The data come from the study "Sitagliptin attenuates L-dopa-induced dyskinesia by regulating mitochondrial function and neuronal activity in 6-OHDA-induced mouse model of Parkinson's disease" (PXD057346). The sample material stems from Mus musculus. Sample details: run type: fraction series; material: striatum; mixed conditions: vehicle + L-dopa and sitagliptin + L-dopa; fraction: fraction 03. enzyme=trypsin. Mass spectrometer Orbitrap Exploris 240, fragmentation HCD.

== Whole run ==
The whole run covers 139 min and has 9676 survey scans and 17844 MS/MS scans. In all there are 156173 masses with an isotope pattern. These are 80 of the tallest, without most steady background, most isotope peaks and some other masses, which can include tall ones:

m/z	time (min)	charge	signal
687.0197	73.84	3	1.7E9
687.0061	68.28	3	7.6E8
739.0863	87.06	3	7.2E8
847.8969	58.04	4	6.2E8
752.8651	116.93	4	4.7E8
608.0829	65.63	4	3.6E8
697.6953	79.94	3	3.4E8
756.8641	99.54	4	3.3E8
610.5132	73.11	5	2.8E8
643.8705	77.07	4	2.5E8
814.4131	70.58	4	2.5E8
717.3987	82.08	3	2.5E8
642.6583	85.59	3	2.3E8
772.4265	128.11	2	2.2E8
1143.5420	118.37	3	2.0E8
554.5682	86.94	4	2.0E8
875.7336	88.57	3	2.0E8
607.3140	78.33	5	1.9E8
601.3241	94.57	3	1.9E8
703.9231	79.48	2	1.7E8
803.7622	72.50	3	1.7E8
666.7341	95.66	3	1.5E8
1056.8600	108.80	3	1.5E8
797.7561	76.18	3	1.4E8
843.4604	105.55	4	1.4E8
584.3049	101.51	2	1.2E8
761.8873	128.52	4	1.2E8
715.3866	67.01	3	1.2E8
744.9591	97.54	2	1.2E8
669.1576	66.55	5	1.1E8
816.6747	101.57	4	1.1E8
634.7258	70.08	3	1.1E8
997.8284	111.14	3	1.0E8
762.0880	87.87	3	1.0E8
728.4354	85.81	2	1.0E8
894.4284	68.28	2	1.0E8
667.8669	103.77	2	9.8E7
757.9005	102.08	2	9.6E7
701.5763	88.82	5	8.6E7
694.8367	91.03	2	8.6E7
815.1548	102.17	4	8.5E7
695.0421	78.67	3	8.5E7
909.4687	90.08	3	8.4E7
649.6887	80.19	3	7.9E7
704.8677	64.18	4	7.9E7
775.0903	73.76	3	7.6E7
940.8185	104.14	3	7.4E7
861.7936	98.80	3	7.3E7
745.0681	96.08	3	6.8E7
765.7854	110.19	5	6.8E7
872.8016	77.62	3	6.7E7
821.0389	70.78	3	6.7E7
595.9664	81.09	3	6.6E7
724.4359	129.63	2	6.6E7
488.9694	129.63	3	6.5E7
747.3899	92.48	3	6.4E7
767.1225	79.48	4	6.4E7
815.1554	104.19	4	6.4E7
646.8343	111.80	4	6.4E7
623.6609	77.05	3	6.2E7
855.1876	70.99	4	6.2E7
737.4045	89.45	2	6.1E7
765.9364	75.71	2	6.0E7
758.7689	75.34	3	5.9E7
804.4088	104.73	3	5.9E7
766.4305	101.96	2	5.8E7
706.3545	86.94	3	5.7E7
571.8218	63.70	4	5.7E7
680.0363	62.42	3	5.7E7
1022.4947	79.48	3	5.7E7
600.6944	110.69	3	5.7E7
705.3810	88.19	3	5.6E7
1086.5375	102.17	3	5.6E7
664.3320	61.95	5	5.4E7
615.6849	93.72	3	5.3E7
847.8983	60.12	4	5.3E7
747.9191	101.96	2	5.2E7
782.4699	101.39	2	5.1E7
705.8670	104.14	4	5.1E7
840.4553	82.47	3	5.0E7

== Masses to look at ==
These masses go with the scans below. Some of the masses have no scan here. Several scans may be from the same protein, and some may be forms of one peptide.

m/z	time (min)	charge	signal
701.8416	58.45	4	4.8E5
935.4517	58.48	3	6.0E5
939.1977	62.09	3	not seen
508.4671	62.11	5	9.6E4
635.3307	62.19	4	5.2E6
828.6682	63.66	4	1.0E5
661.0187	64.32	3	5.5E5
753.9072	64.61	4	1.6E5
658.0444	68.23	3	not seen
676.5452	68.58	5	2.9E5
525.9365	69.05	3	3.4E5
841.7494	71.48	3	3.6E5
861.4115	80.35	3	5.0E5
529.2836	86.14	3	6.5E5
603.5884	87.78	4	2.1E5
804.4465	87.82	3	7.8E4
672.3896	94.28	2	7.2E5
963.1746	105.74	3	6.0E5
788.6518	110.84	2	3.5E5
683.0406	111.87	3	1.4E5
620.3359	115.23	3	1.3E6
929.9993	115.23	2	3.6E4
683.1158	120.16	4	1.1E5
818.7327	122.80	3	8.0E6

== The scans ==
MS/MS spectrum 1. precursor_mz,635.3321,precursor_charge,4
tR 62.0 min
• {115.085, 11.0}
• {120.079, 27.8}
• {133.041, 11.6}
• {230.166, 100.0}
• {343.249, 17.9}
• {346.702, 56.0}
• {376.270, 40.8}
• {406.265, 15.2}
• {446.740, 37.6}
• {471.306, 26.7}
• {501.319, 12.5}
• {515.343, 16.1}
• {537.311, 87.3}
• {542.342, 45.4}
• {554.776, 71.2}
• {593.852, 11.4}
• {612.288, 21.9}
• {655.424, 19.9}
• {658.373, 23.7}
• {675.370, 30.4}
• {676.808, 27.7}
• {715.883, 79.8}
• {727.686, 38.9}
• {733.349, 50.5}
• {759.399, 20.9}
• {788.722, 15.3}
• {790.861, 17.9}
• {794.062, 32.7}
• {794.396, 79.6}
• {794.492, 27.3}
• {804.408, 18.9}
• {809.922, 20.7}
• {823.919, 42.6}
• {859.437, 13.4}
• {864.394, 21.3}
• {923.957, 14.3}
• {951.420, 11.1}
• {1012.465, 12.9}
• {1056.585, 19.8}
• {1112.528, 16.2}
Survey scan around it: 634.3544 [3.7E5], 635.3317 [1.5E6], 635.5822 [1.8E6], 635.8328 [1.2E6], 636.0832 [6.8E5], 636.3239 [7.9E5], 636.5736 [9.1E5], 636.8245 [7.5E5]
Peptide: [+229.1629]-IQALRFDIEDSEAEC[+57.0215]RK[+229.1629]
Estimated probability: 0.99
Protein: Microtubule-actin cross-linking factor 1, isoforms 1/2/3/4 (Macf1, Q9QXZ0)
Explained peaks:
whole tag 230.166
b7^2 537.311
b10^2 715.883
y7^2 554.776
y3^2 346.702
y10^2 733.349
b3 542.342
b12^2 823.919
y1 376.270
y5^2 446.740
y3-NH3 675.370
Imm-F 120.079
y9^2 676.808
b5-NH3 794.492
b2 471.306
b9^2 658.373
y8^2 612.288
y12^2 864.394
b11^2 759.399
b4 655.424
b7-NH3 1056.585
y4-NH3 804.408
b1 343.249
y11^2 790.861
y2-NH3 515.343
b5^2 406.265
b14^2 923.957
b13^2 859.437
Imm-C(cam) 133.041
b8^2 593.852

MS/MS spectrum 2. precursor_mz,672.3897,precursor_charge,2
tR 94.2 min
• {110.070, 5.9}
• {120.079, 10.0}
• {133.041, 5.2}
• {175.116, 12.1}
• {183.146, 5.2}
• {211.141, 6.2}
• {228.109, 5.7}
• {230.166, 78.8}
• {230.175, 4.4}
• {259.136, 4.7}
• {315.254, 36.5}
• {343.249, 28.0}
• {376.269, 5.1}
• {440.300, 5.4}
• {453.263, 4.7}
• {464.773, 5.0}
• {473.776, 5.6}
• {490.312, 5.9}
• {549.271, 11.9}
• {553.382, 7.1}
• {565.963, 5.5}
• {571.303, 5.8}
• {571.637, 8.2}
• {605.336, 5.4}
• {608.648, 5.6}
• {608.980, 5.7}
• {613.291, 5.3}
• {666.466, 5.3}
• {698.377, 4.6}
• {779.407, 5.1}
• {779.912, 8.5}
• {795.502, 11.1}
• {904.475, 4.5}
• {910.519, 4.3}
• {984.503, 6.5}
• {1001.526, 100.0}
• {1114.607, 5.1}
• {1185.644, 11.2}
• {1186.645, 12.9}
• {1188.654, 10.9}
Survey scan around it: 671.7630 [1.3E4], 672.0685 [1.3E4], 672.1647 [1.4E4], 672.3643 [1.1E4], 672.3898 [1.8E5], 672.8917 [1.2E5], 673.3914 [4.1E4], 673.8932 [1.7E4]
Peptide: [+229.1629]-IPLLEC[+57.0215]LTR
Estimated probability: 0.99
Protein: RB1-inducible coiled-coil protein 1 (Rb1cc1, Q9ESK9)
Explained peaks:
y8 1001.526
whole tag 230.166
a1 315.254
b1 343.249
y1 175.116
y4 549.271
b5 795.502
b3 553.382
y8-NH3 984.503
internal-PL 211.141
b2 440.300
b4 666.466
internal-PLLEC[+57.0215] 613.291
Imm-C(cam) 133.041
internal-PL-CO 183.146
internal-PLLE 453.263
y2-NH3 259.136
y7 904.475

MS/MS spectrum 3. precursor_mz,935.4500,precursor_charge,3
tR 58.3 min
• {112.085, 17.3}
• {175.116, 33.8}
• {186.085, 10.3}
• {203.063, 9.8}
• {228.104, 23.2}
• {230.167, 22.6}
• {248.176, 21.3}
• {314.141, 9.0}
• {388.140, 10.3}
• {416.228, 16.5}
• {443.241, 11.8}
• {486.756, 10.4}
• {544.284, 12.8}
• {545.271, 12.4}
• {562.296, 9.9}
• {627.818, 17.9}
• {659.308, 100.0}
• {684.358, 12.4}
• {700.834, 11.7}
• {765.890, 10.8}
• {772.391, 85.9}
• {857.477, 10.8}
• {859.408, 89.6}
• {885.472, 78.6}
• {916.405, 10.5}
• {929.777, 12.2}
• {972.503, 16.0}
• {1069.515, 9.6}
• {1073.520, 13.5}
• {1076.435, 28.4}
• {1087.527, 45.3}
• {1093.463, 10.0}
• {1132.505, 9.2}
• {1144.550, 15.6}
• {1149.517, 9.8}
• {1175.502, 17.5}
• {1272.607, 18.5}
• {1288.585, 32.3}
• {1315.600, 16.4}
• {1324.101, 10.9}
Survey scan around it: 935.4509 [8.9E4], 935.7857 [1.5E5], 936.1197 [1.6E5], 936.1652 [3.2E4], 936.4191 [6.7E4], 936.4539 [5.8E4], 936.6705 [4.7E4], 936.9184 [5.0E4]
Peptide: [+229.1629]-GEQDLISN[+0.9840]GQQVLVC[+57.0215]NQEGSSRR
Estimated probability: 0.99
Protein: ATP-dependent (S)-NAD(P)H-hydrate dehydratase (Naxd, Q9CZ42)
Explained peaks:
b4 659.308
y15^2 859.408
b5 772.391
b6 885.472
b8 1087.527
y1 175.116
y11-NH3 1288.585
y9-NH3 1076.435
whole tag 230.167
b10 1272.607
y10-NH3 1175.502
Imm-R-NH3 112.085
b2 416.228
b7 972.503
b9 1144.550
y19^2 1073.520
b3 544.284
y5-NH3 545.271
precursor-NH3^3 929.777
a6 857.477
y8-NH3 916.405
internal-SN[+0.9840]GQ 388.140
internal-GQ 186.085
y9 1093.463
y5 562.296
internal-SN[+0.9840] 203.063
b8-H2O 1069.515
internal-GQQ 314.141

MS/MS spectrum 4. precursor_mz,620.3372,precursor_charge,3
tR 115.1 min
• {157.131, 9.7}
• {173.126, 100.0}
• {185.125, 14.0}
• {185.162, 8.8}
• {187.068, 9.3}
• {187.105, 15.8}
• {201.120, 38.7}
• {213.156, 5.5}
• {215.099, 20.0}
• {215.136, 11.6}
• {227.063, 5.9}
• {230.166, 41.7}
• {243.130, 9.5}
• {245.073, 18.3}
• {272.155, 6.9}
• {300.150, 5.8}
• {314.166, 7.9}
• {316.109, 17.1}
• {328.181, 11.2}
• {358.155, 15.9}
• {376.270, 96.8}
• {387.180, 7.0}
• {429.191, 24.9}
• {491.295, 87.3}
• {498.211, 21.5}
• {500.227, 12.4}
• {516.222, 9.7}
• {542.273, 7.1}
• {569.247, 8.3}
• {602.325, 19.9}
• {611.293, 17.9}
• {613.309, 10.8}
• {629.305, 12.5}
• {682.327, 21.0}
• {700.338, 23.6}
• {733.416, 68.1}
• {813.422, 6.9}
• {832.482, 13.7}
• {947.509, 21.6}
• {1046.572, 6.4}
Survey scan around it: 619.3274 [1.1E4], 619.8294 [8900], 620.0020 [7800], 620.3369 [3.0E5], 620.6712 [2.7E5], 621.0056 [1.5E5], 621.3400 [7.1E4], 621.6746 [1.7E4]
Peptide: SLADELALVDVLEDK[+229.1629]
Estimated probability: 0.99
Protein: L-lactate dehydrogenase B chain (Ldhb, P16125)
Explained peaks:
a2 173.126
y1 376.270
y2 491.295
y4 733.416
whole tag 230.166
b2 201.120
internal-LADE 429.191
b7 700.338
y6 947.509
b5-H2O 498.211
b7-H2O 682.327
internal-VD 215.099
y3-H2O 602.325
internal-DE 245.073
b6-H2O 611.293
internal-ADE 316.109
internal-DEL 358.155
internal-VD-CO 187.105
internal-LA 185.125
y5 832.482
b6 629.305
internal-EL-CO 215.136
internal-LVD 328.181
internal-LA-CO 157.131
b5 516.222
internal-EL 243.130
internal-AD 187.068
internal-LV-CO 185.162
internal-ELA 314.166
b4 387.180
b8 813.422
b3 272.155
y7 1046.572
internal-DE-H2O 227.063
internal-LAD 300.150
internal-LV 213.156

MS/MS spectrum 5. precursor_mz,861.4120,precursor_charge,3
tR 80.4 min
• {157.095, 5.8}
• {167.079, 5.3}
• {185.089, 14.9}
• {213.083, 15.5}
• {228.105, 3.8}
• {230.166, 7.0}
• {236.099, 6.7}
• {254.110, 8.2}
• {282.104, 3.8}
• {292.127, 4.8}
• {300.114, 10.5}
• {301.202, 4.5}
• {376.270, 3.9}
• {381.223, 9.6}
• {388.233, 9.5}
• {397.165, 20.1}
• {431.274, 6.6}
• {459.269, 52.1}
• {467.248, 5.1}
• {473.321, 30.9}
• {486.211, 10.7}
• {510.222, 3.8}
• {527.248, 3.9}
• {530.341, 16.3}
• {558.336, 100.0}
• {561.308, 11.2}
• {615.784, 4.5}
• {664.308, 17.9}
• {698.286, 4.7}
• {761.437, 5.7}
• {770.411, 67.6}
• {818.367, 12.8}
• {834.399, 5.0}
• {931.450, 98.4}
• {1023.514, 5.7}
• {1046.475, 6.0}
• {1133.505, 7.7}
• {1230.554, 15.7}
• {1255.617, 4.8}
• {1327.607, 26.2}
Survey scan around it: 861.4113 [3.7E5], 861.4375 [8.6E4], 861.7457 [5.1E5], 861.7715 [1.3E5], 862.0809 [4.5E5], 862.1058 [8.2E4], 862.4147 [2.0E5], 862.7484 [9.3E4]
Peptide: [+229.1629]-ASAVPDPSSVDPPSDPSADRIC[+57.0215]L
Estimated probability: 0.99
Protein: APC membrane recruitment protein 2 (Amer2, Q8CCJ4)
Explained peaks:
b4 558.336
y8 931.450
b6 770.411
b3 459.269
y12 1327.607
internal-PDPS 397.165
y12^2 664.308
a4 530.341
y11 1230.554
internal-PD 213.083
internal-PS 185.089
y4 561.308
internal-PSSVD 486.211
internal-DPS 300.114
b2 388.233
y10 1133.505
whole tag 230.166
a3 431.274
y9 1046.475
internal-PS-CO 157.095
b9-H2O 1023.514
internal-PS-H2O 167.079
y7 834.399
y2 292.127
b11 1255.617
b1 301.202
y11^2 615.784
internal-PSADR 527.248
internal-DPS-H2O 282.104

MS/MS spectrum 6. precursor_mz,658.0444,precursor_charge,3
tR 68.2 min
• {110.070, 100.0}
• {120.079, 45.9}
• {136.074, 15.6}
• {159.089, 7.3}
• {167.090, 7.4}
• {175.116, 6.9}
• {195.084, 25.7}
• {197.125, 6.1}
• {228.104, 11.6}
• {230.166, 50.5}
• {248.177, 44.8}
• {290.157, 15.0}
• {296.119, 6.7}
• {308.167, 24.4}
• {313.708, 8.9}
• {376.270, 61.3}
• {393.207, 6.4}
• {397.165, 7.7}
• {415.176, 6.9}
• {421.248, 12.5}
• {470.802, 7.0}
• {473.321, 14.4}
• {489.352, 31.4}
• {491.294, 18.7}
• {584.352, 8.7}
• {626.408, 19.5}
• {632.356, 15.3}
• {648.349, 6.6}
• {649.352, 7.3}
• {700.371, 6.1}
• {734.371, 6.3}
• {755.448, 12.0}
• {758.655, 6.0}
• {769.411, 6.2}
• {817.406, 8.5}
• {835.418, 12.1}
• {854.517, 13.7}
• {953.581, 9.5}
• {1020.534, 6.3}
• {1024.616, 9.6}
Peptide: HGLLPSETIAVVEHIK[+229.1629]
Estimated probability: 0.99
Protein: Pyridoxal phosphate homeostasis protein (Plpbp, Q9Z2Y8)
Explained peaks:
Imm-H 110.070
y1 376.270
whole tag 230.166
y2 489.352
b2 195.084
b3 308.167
y3 626.408
b3-H2O 290.157
y5 854.517
b4 421.248
b8 835.418
y4 755.448
y7 1024.616
y6 953.581
y3^2 313.708
b8-H2O 817.406
a2 167.090
internal-PSET 415.176
b7 734.371

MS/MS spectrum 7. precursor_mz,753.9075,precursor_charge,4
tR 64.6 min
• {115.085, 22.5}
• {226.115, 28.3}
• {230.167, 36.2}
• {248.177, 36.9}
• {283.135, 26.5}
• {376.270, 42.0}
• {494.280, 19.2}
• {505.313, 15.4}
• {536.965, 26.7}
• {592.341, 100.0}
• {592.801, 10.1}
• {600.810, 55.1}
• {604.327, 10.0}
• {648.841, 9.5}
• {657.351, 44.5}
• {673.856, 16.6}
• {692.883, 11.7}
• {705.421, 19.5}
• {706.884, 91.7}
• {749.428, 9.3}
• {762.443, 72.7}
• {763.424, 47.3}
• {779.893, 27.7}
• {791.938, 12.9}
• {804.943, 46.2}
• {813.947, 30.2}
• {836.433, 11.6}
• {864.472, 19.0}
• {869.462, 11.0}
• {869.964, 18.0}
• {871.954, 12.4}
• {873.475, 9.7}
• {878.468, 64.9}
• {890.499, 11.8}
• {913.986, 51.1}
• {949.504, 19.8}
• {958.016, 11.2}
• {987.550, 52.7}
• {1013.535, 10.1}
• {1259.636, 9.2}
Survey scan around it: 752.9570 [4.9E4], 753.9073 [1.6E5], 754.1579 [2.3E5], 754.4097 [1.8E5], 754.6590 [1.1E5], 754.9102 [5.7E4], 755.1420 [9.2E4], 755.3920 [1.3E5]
Peptide: [+229.1629]-QFTHSRVDLVLTEAAQPQGISEK[+229.1629]
Estimated probability: 0.99
Protein: PDZ domain-containing protein 2 (Pdzd2, E9Q1M1)
Explained peaks:
y3 592.341
b10^2 706.884
y5 762.443
b13^2 878.468
b8^2 600.810
y7 987.550
b14^2 913.986
b11^2 763.424
b12-H2O^2 804.943
b9^2 657.351
y1 376.270
whole tag 230.167
b12^2 813.947
internal-QP 226.115
internal-PQG 283.135
b15^2 949.504
y4 705.421
y7^2 494.280
b13-H2O^2 M+1 869.964
y2 505.313
y6 890.499
b13-H2O^2 869.462
b16^2 1013.535
y6-NH3 873.475
b9-NH3^2 648.841

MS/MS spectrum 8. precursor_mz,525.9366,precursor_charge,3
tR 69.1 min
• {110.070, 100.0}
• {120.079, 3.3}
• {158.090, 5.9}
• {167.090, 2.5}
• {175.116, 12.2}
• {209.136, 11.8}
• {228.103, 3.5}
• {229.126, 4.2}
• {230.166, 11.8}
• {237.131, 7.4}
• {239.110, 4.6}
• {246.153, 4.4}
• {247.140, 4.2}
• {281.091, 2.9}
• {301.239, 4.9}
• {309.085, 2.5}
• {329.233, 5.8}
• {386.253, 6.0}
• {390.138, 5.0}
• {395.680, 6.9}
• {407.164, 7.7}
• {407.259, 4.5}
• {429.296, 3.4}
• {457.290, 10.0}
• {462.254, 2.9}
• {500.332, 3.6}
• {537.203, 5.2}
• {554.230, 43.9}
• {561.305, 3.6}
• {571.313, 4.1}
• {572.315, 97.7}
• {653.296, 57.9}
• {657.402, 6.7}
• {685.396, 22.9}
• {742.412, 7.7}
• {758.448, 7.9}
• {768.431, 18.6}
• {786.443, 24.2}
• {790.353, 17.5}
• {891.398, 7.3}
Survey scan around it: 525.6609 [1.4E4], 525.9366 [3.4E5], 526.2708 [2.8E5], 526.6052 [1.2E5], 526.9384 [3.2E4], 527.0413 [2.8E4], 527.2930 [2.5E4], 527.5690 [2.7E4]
Peptide: no reliable match

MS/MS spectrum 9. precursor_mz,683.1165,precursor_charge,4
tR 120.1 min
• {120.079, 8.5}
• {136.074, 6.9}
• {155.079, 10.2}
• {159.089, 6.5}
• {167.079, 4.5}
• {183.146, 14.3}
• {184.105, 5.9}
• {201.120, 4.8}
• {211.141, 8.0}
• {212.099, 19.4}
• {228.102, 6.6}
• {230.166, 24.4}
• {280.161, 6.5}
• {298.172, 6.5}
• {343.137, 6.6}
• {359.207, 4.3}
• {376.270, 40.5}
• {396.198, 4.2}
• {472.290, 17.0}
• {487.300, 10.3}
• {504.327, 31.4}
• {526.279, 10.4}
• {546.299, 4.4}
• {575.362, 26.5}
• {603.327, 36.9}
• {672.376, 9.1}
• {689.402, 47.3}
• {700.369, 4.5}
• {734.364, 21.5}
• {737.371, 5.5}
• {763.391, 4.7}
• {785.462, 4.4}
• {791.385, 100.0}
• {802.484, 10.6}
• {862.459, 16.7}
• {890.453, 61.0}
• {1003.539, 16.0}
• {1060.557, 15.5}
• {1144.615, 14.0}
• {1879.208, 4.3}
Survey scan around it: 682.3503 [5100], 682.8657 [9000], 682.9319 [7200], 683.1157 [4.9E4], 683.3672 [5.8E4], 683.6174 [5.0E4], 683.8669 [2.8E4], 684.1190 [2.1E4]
Peptide: [+229.1629]-ELMMGVLGPLSIDPNMLNAQK[+229.1629]
Estimated probability: 0.99
Protein: a variant or close relative of Microtubule-actin cross-linking factor 1, isoforms 1/2/3/4 (Macf1, Q9QXZ0)
Explained peaks:
b5 791.385
b6 890.453
y4 689.402
y1 376.270
b3 603.327
y2 504.327
y3 575.362
whole tag 230.166
b4 734.364
internal-PN 212.099
b2 472.290
a6 862.459
b7 1003.539
b8 1060.557
internal-PL-CO 183.146
y8 1144.615
y5 802.484
internal-PLSID 526.279
y2-NH3 487.300
internal-GP 155.079
y4-NH3 672.376
internal-PL 211.141
internal-PNM 343.137
internal-PLS-H2O 280.161
internal-PLS 298.172
internal-PN-CO 184.105
internal-LS 201.120
a5 763.391
y5-NH3 785.462
b1 359.207

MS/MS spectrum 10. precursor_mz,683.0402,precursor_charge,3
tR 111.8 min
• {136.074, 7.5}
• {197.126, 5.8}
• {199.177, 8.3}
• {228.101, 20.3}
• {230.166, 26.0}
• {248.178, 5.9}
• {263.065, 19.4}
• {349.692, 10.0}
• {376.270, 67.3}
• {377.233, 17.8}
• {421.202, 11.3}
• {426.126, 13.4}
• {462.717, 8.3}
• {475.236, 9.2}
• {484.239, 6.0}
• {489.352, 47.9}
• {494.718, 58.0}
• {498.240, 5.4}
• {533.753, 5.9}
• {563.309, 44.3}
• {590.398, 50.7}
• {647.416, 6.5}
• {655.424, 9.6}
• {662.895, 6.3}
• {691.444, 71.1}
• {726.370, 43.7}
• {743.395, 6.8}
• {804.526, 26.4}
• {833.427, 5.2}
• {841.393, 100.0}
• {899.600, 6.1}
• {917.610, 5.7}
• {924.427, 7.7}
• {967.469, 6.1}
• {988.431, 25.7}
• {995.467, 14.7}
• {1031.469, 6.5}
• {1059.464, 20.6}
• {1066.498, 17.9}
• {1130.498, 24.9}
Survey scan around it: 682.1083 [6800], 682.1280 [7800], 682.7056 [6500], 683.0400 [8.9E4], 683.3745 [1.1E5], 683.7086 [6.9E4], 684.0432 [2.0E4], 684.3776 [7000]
Peptide: [+229.1629]-FWYDM[+15.9949]AALLTTIK[+229.1629]
Estimated probability: 0.99
Protein: Microtubule-actin cross-linking factor 1, isoforms 1/2/3/4 (Macf1, Q9QXZ0)
Explained peaks:
b4 841.393
y4 691.444
y1 376.270
y3 590.398
y2 489.352
b2 563.309
b3 726.370
y5 804.526
whole tag 230.166
b5 988.431
b7 1130.498
b6 1059.464
internal-DM[+15.9949] 263.065
b7-CH4SO 1066.498
b1 377.233
b6-CH4SO 995.467
internal-YDM[+15.9949] 426.126
b5-CH4SO 924.427
Imm-Y 136.074
a6 1031.469
y6-H2O 899.600
y6 917.610

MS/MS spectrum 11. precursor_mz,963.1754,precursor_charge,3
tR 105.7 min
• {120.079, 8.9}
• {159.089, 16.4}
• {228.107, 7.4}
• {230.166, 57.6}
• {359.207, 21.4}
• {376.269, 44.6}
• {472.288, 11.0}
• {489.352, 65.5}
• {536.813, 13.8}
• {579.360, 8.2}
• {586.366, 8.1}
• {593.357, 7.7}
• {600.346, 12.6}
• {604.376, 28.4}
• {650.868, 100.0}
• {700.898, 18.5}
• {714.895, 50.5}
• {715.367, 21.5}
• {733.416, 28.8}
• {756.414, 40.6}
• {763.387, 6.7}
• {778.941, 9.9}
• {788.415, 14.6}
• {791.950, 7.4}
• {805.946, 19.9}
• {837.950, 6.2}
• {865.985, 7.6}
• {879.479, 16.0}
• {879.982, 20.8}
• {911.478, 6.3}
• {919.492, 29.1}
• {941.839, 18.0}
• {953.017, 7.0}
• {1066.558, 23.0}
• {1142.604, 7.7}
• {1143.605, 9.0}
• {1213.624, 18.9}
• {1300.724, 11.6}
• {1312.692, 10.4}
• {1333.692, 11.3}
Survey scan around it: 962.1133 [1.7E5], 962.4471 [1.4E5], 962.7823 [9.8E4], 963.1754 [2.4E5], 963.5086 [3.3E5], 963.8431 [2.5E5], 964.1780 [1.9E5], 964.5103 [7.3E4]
Peptide: [+229.1629]-EIQDK[+229.1629]LDQM[+15.9949]VFFWEDIK[+229.1629]
Estimated probability: 0.99
Protein: Microtubule-actin cross-linking factor 1, isoforms 1/2/3/4 (Macf1, Q9QXZ0)
Explained peaks:
b7^2 650.868
y2 489.352
whole tag 230.166
b8^2 714.895
y1 376.269
y5 919.492
y4 733.416
y3 604.376
y6 1066.558
b4 715.367
b1 359.207
y7 1213.624
precursor-CH4SO^3 941.839
Imm-W 159.089
b9^2 788.415
b5^2 536.813
b3 600.346
b7 1300.724
b2 472.288
y8 1312.692
Imm-F 120.079
y3-H2O 586.366
b6^2 593.357
b11^2 911.478
b10^2 837.950

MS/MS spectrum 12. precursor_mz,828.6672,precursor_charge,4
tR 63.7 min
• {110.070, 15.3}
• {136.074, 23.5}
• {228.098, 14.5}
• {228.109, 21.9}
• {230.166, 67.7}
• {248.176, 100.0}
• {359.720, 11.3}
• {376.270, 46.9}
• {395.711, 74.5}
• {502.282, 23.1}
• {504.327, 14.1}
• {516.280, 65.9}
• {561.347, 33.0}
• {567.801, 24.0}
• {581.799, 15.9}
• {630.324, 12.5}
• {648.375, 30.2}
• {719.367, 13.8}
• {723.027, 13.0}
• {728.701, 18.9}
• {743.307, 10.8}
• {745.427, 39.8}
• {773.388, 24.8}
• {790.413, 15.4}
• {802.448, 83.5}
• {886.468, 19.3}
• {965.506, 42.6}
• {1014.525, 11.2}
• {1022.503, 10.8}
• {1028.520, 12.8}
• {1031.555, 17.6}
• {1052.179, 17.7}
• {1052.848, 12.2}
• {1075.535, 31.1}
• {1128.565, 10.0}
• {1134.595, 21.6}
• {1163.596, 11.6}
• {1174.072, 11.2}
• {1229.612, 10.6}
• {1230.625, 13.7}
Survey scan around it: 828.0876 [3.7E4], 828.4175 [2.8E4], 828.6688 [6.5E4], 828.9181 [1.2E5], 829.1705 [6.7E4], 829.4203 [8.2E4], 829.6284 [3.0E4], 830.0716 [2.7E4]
Peptide: no reliable match

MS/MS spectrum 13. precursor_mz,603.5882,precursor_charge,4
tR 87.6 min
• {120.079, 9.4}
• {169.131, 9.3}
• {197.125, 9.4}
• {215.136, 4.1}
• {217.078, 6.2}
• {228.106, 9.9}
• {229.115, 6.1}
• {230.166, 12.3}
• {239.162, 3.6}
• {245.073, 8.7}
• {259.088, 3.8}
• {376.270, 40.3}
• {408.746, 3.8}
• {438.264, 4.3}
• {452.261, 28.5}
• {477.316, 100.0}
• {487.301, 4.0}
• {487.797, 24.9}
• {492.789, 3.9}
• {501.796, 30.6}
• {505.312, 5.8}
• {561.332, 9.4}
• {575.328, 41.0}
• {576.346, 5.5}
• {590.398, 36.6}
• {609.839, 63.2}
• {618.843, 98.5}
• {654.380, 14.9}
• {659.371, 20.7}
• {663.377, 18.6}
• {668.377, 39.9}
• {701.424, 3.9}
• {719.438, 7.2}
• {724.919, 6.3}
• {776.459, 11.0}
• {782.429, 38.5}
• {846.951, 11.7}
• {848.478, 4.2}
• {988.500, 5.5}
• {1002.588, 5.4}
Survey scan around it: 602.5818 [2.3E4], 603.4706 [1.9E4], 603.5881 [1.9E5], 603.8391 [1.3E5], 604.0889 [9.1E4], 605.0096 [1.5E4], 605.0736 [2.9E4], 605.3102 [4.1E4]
Peptide: [+229.1629]-DK[+229.1629]NSVFSVLDEEITK[+229.1629]
Estimated probability: 0.99
Protein: Microtubule-actin cross-linking factor 1, isoforms 1/2/3/4 (Macf1, Q9QXZ0)
Explained peaks:
y2 477.316
b7^2 618.843
b7-H2O^2 609.839
b6^2 575.328
y1 376.270
b8^2 668.377
b10^2 782.429
y3 590.398
b5^2 501.796
b4^2 452.261
b8-H2O^2 659.371
whole tag 230.166
b11^2 846.951
Imm-F 120.079
internal-IT-H2O 197.125
internal-DE 245.073
y4 719.438
b9^2 724.919
internal-DE-CO 217.078
internal-LD 229.115
b5 1002.588
y5 848.478
internal-IT 215.136
y4-H2O 701.424
b5-H2O^2 492.789
b3^2 408.746
internal-EE 259.088
y2^2 239.162

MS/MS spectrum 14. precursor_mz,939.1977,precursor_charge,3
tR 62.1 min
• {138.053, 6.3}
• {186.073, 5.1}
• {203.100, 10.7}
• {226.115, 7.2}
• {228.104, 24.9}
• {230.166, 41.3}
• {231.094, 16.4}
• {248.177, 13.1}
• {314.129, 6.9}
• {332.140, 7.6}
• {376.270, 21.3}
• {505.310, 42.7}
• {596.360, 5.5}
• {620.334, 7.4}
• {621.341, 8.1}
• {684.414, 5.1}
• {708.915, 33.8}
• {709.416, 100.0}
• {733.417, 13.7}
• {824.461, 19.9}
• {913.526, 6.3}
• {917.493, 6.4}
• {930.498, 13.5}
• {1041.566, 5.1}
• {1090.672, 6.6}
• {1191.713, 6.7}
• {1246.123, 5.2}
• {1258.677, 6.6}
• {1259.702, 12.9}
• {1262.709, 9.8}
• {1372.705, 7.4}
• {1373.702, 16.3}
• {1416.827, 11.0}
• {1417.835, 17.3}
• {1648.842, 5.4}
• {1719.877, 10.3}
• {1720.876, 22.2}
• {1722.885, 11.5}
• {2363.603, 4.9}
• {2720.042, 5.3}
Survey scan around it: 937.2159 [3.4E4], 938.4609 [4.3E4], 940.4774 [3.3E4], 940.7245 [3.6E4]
Peptide: unknown

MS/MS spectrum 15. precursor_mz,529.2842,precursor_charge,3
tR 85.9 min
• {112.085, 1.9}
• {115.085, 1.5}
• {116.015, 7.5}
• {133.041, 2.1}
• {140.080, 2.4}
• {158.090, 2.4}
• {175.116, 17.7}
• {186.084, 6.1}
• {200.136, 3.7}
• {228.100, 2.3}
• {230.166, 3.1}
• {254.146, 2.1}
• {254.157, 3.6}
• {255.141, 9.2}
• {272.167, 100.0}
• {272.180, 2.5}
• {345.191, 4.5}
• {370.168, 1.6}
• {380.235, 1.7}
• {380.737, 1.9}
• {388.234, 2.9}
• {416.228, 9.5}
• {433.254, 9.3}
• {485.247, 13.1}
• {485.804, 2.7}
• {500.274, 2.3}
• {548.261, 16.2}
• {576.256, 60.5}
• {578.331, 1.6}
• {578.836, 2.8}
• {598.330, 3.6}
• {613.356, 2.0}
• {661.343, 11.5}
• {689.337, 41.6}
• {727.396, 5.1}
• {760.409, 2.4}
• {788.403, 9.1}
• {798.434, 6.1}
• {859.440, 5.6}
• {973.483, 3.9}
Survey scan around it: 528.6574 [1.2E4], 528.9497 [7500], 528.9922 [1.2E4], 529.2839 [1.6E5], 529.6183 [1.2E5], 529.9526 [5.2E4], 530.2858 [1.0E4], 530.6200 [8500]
Peptide: [+229.1629]-DAC[+57.0215]LVANILDPR
Estimated probability: 0.99
Protein: Vacuolar protein sorting-associated protein 53 homolog (Vps53, Q8CCB4)
Explained peaks:
y2 272.167
b3 576.256
b4 689.337
y1 175.116
a3 548.261
a4 661.343
b2 416.228
y2-NH3 255.141
b5 788.403
y7 798.434
internal-AN 186.084
b6 859.440
y6 727.396
b1 345.191
b7 973.483
y2-H2O 254.157
whole tag 230.166
a2 388.234
y1-NH3 158.090
a5 760.409
y4 500.274
Imm-C(cam) 133.041
y5 613.356
Imm-R-NH3 112.085
y3-NH3 370.168

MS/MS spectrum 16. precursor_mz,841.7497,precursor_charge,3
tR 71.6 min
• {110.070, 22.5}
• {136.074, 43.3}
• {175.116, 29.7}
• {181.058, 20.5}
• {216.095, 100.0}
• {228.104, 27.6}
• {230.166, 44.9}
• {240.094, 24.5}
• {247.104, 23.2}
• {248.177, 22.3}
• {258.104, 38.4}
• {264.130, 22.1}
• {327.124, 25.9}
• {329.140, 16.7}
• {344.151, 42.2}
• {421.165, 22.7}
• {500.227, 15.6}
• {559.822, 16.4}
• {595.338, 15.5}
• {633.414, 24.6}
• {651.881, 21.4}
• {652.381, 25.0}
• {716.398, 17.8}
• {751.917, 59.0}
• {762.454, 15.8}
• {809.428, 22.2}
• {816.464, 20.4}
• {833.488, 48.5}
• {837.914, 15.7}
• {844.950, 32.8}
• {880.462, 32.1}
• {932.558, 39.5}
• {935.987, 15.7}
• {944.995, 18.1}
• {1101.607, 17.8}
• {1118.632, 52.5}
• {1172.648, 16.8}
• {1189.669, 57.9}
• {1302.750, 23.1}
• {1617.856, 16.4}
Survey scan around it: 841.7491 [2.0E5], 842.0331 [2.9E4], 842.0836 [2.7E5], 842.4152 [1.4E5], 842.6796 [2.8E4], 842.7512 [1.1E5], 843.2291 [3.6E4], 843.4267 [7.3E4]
Peptide: SQQYEQAADAELAWVAETK[+229.1629]R
Estimated probability: 0.99
Protein: Microtubule-actin cross-linking factor 1, isoforms 1/2/3/4 (Macf1, Q9QXZ0)
Explained peaks:
b2 216.095
y11^2 751.917
y8 1189.669
y7 1118.632
y5 833.488
whole tag 230.166
Imm-Y 136.074
b3 344.151
y6 932.558
internal-EQ 258.104
y13^2 844.950
y14^2 880.462
y1 175.116
b3-NH3 327.124
y9^2 M+1 652.381
y3 633.414
internal-EQ-H2O 240.094
y9 1302.750
internal-QYE 421.165
y12^2 809.428
y9^2 651.881
y5-NH3 816.464
y7-NH3 1101.607
y10^2 716.398
y8-NH3 1172.648
internal-EQA 329.140
y12 1617.856
y7^2 559.822
y4 762.454
y15-NH3^2 935.987
y8^2 595.338

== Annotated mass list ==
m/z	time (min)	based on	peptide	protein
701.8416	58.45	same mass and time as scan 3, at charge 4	[+229.1629]-GEQDLISN[+0.9840]GQQVLVC[+57.0215]NQEGSSRR	Naxd
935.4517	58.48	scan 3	[+229.1629]-GEQDLISN[+0.9840]GQQVLVC[+57.0215]NQEGSSRR	Naxd
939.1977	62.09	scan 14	unlabelled	-
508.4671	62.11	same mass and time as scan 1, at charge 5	[+229.1629]-IQALRFDIEDSEAEC[+57.0215]RK[+229.1629]	Macf1
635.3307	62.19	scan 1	[+229.1629]-IQALRFDIEDSEAEC[+57.0215]RK[+229.1629]	Macf1
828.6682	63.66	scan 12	unlabelled	-
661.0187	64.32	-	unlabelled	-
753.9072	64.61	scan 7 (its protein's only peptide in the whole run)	[+229.1629]-QFTHSRVDLVLTEAAQPQGISEK[+229.1629]	Pdzd2 (rests on one peptide)
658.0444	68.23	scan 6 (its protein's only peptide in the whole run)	HGLLPSETIAVVEHIK[+229.1629]	Plpbp (rests on one peptide)
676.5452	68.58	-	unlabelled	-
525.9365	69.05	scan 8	unlabelled	-
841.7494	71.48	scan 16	SQQYEQAADAELAWVAETK[+229.1629]R	Macf1
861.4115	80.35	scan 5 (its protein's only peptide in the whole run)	[+229.1629]-ASAVPDPSSVDPPSDPSADRIC[+57.0215]L	Amer2 (rests on one peptide)
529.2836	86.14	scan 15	[+229.1629]-DAC[+57.0215]LVANILDPR	Vps53
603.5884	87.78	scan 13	[+229.1629]-DK[+229.1629]NSVFSVLDEEITK[+229.1629]	Macf1
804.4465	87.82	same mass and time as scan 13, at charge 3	[+229.1629]-DK[+229.1629]NSVFSVLDEEITK[+229.1629]	Macf1
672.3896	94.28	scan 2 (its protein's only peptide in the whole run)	[+229.1629]-IPLLEC[+57.0215]LTR	Rb1cc1 (rests on one peptide)
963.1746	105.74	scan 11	[+229.1629]-EIQDK[+229.1629]LDQM[+15.9949]VFFWEDIK[+229.1629]	Macf1
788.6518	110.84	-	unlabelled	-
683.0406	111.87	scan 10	[+229.1629]-FWYDM[+15.9949]AALLTTIK[+229.1629]	Macf1
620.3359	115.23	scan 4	SLADELALVDVLEDK[+229.1629]	Ldhb
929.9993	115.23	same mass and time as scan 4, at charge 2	SLADELALVDVLEDK[+229.1629]	Ldhb
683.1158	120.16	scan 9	[+229.1629]-ELMMGVLGPLSIDPNMLNAQK[+229.1629]	a variant or close relative of Macf1
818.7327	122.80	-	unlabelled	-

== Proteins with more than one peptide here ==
- Scans 1, 9, 10, 11, 13 and 16: 6 peptides of Microtubule-actin cross-linking factor 1, isoforms 1/2/3/4 (Macf1, Q9QXZ0) or of its close relatives.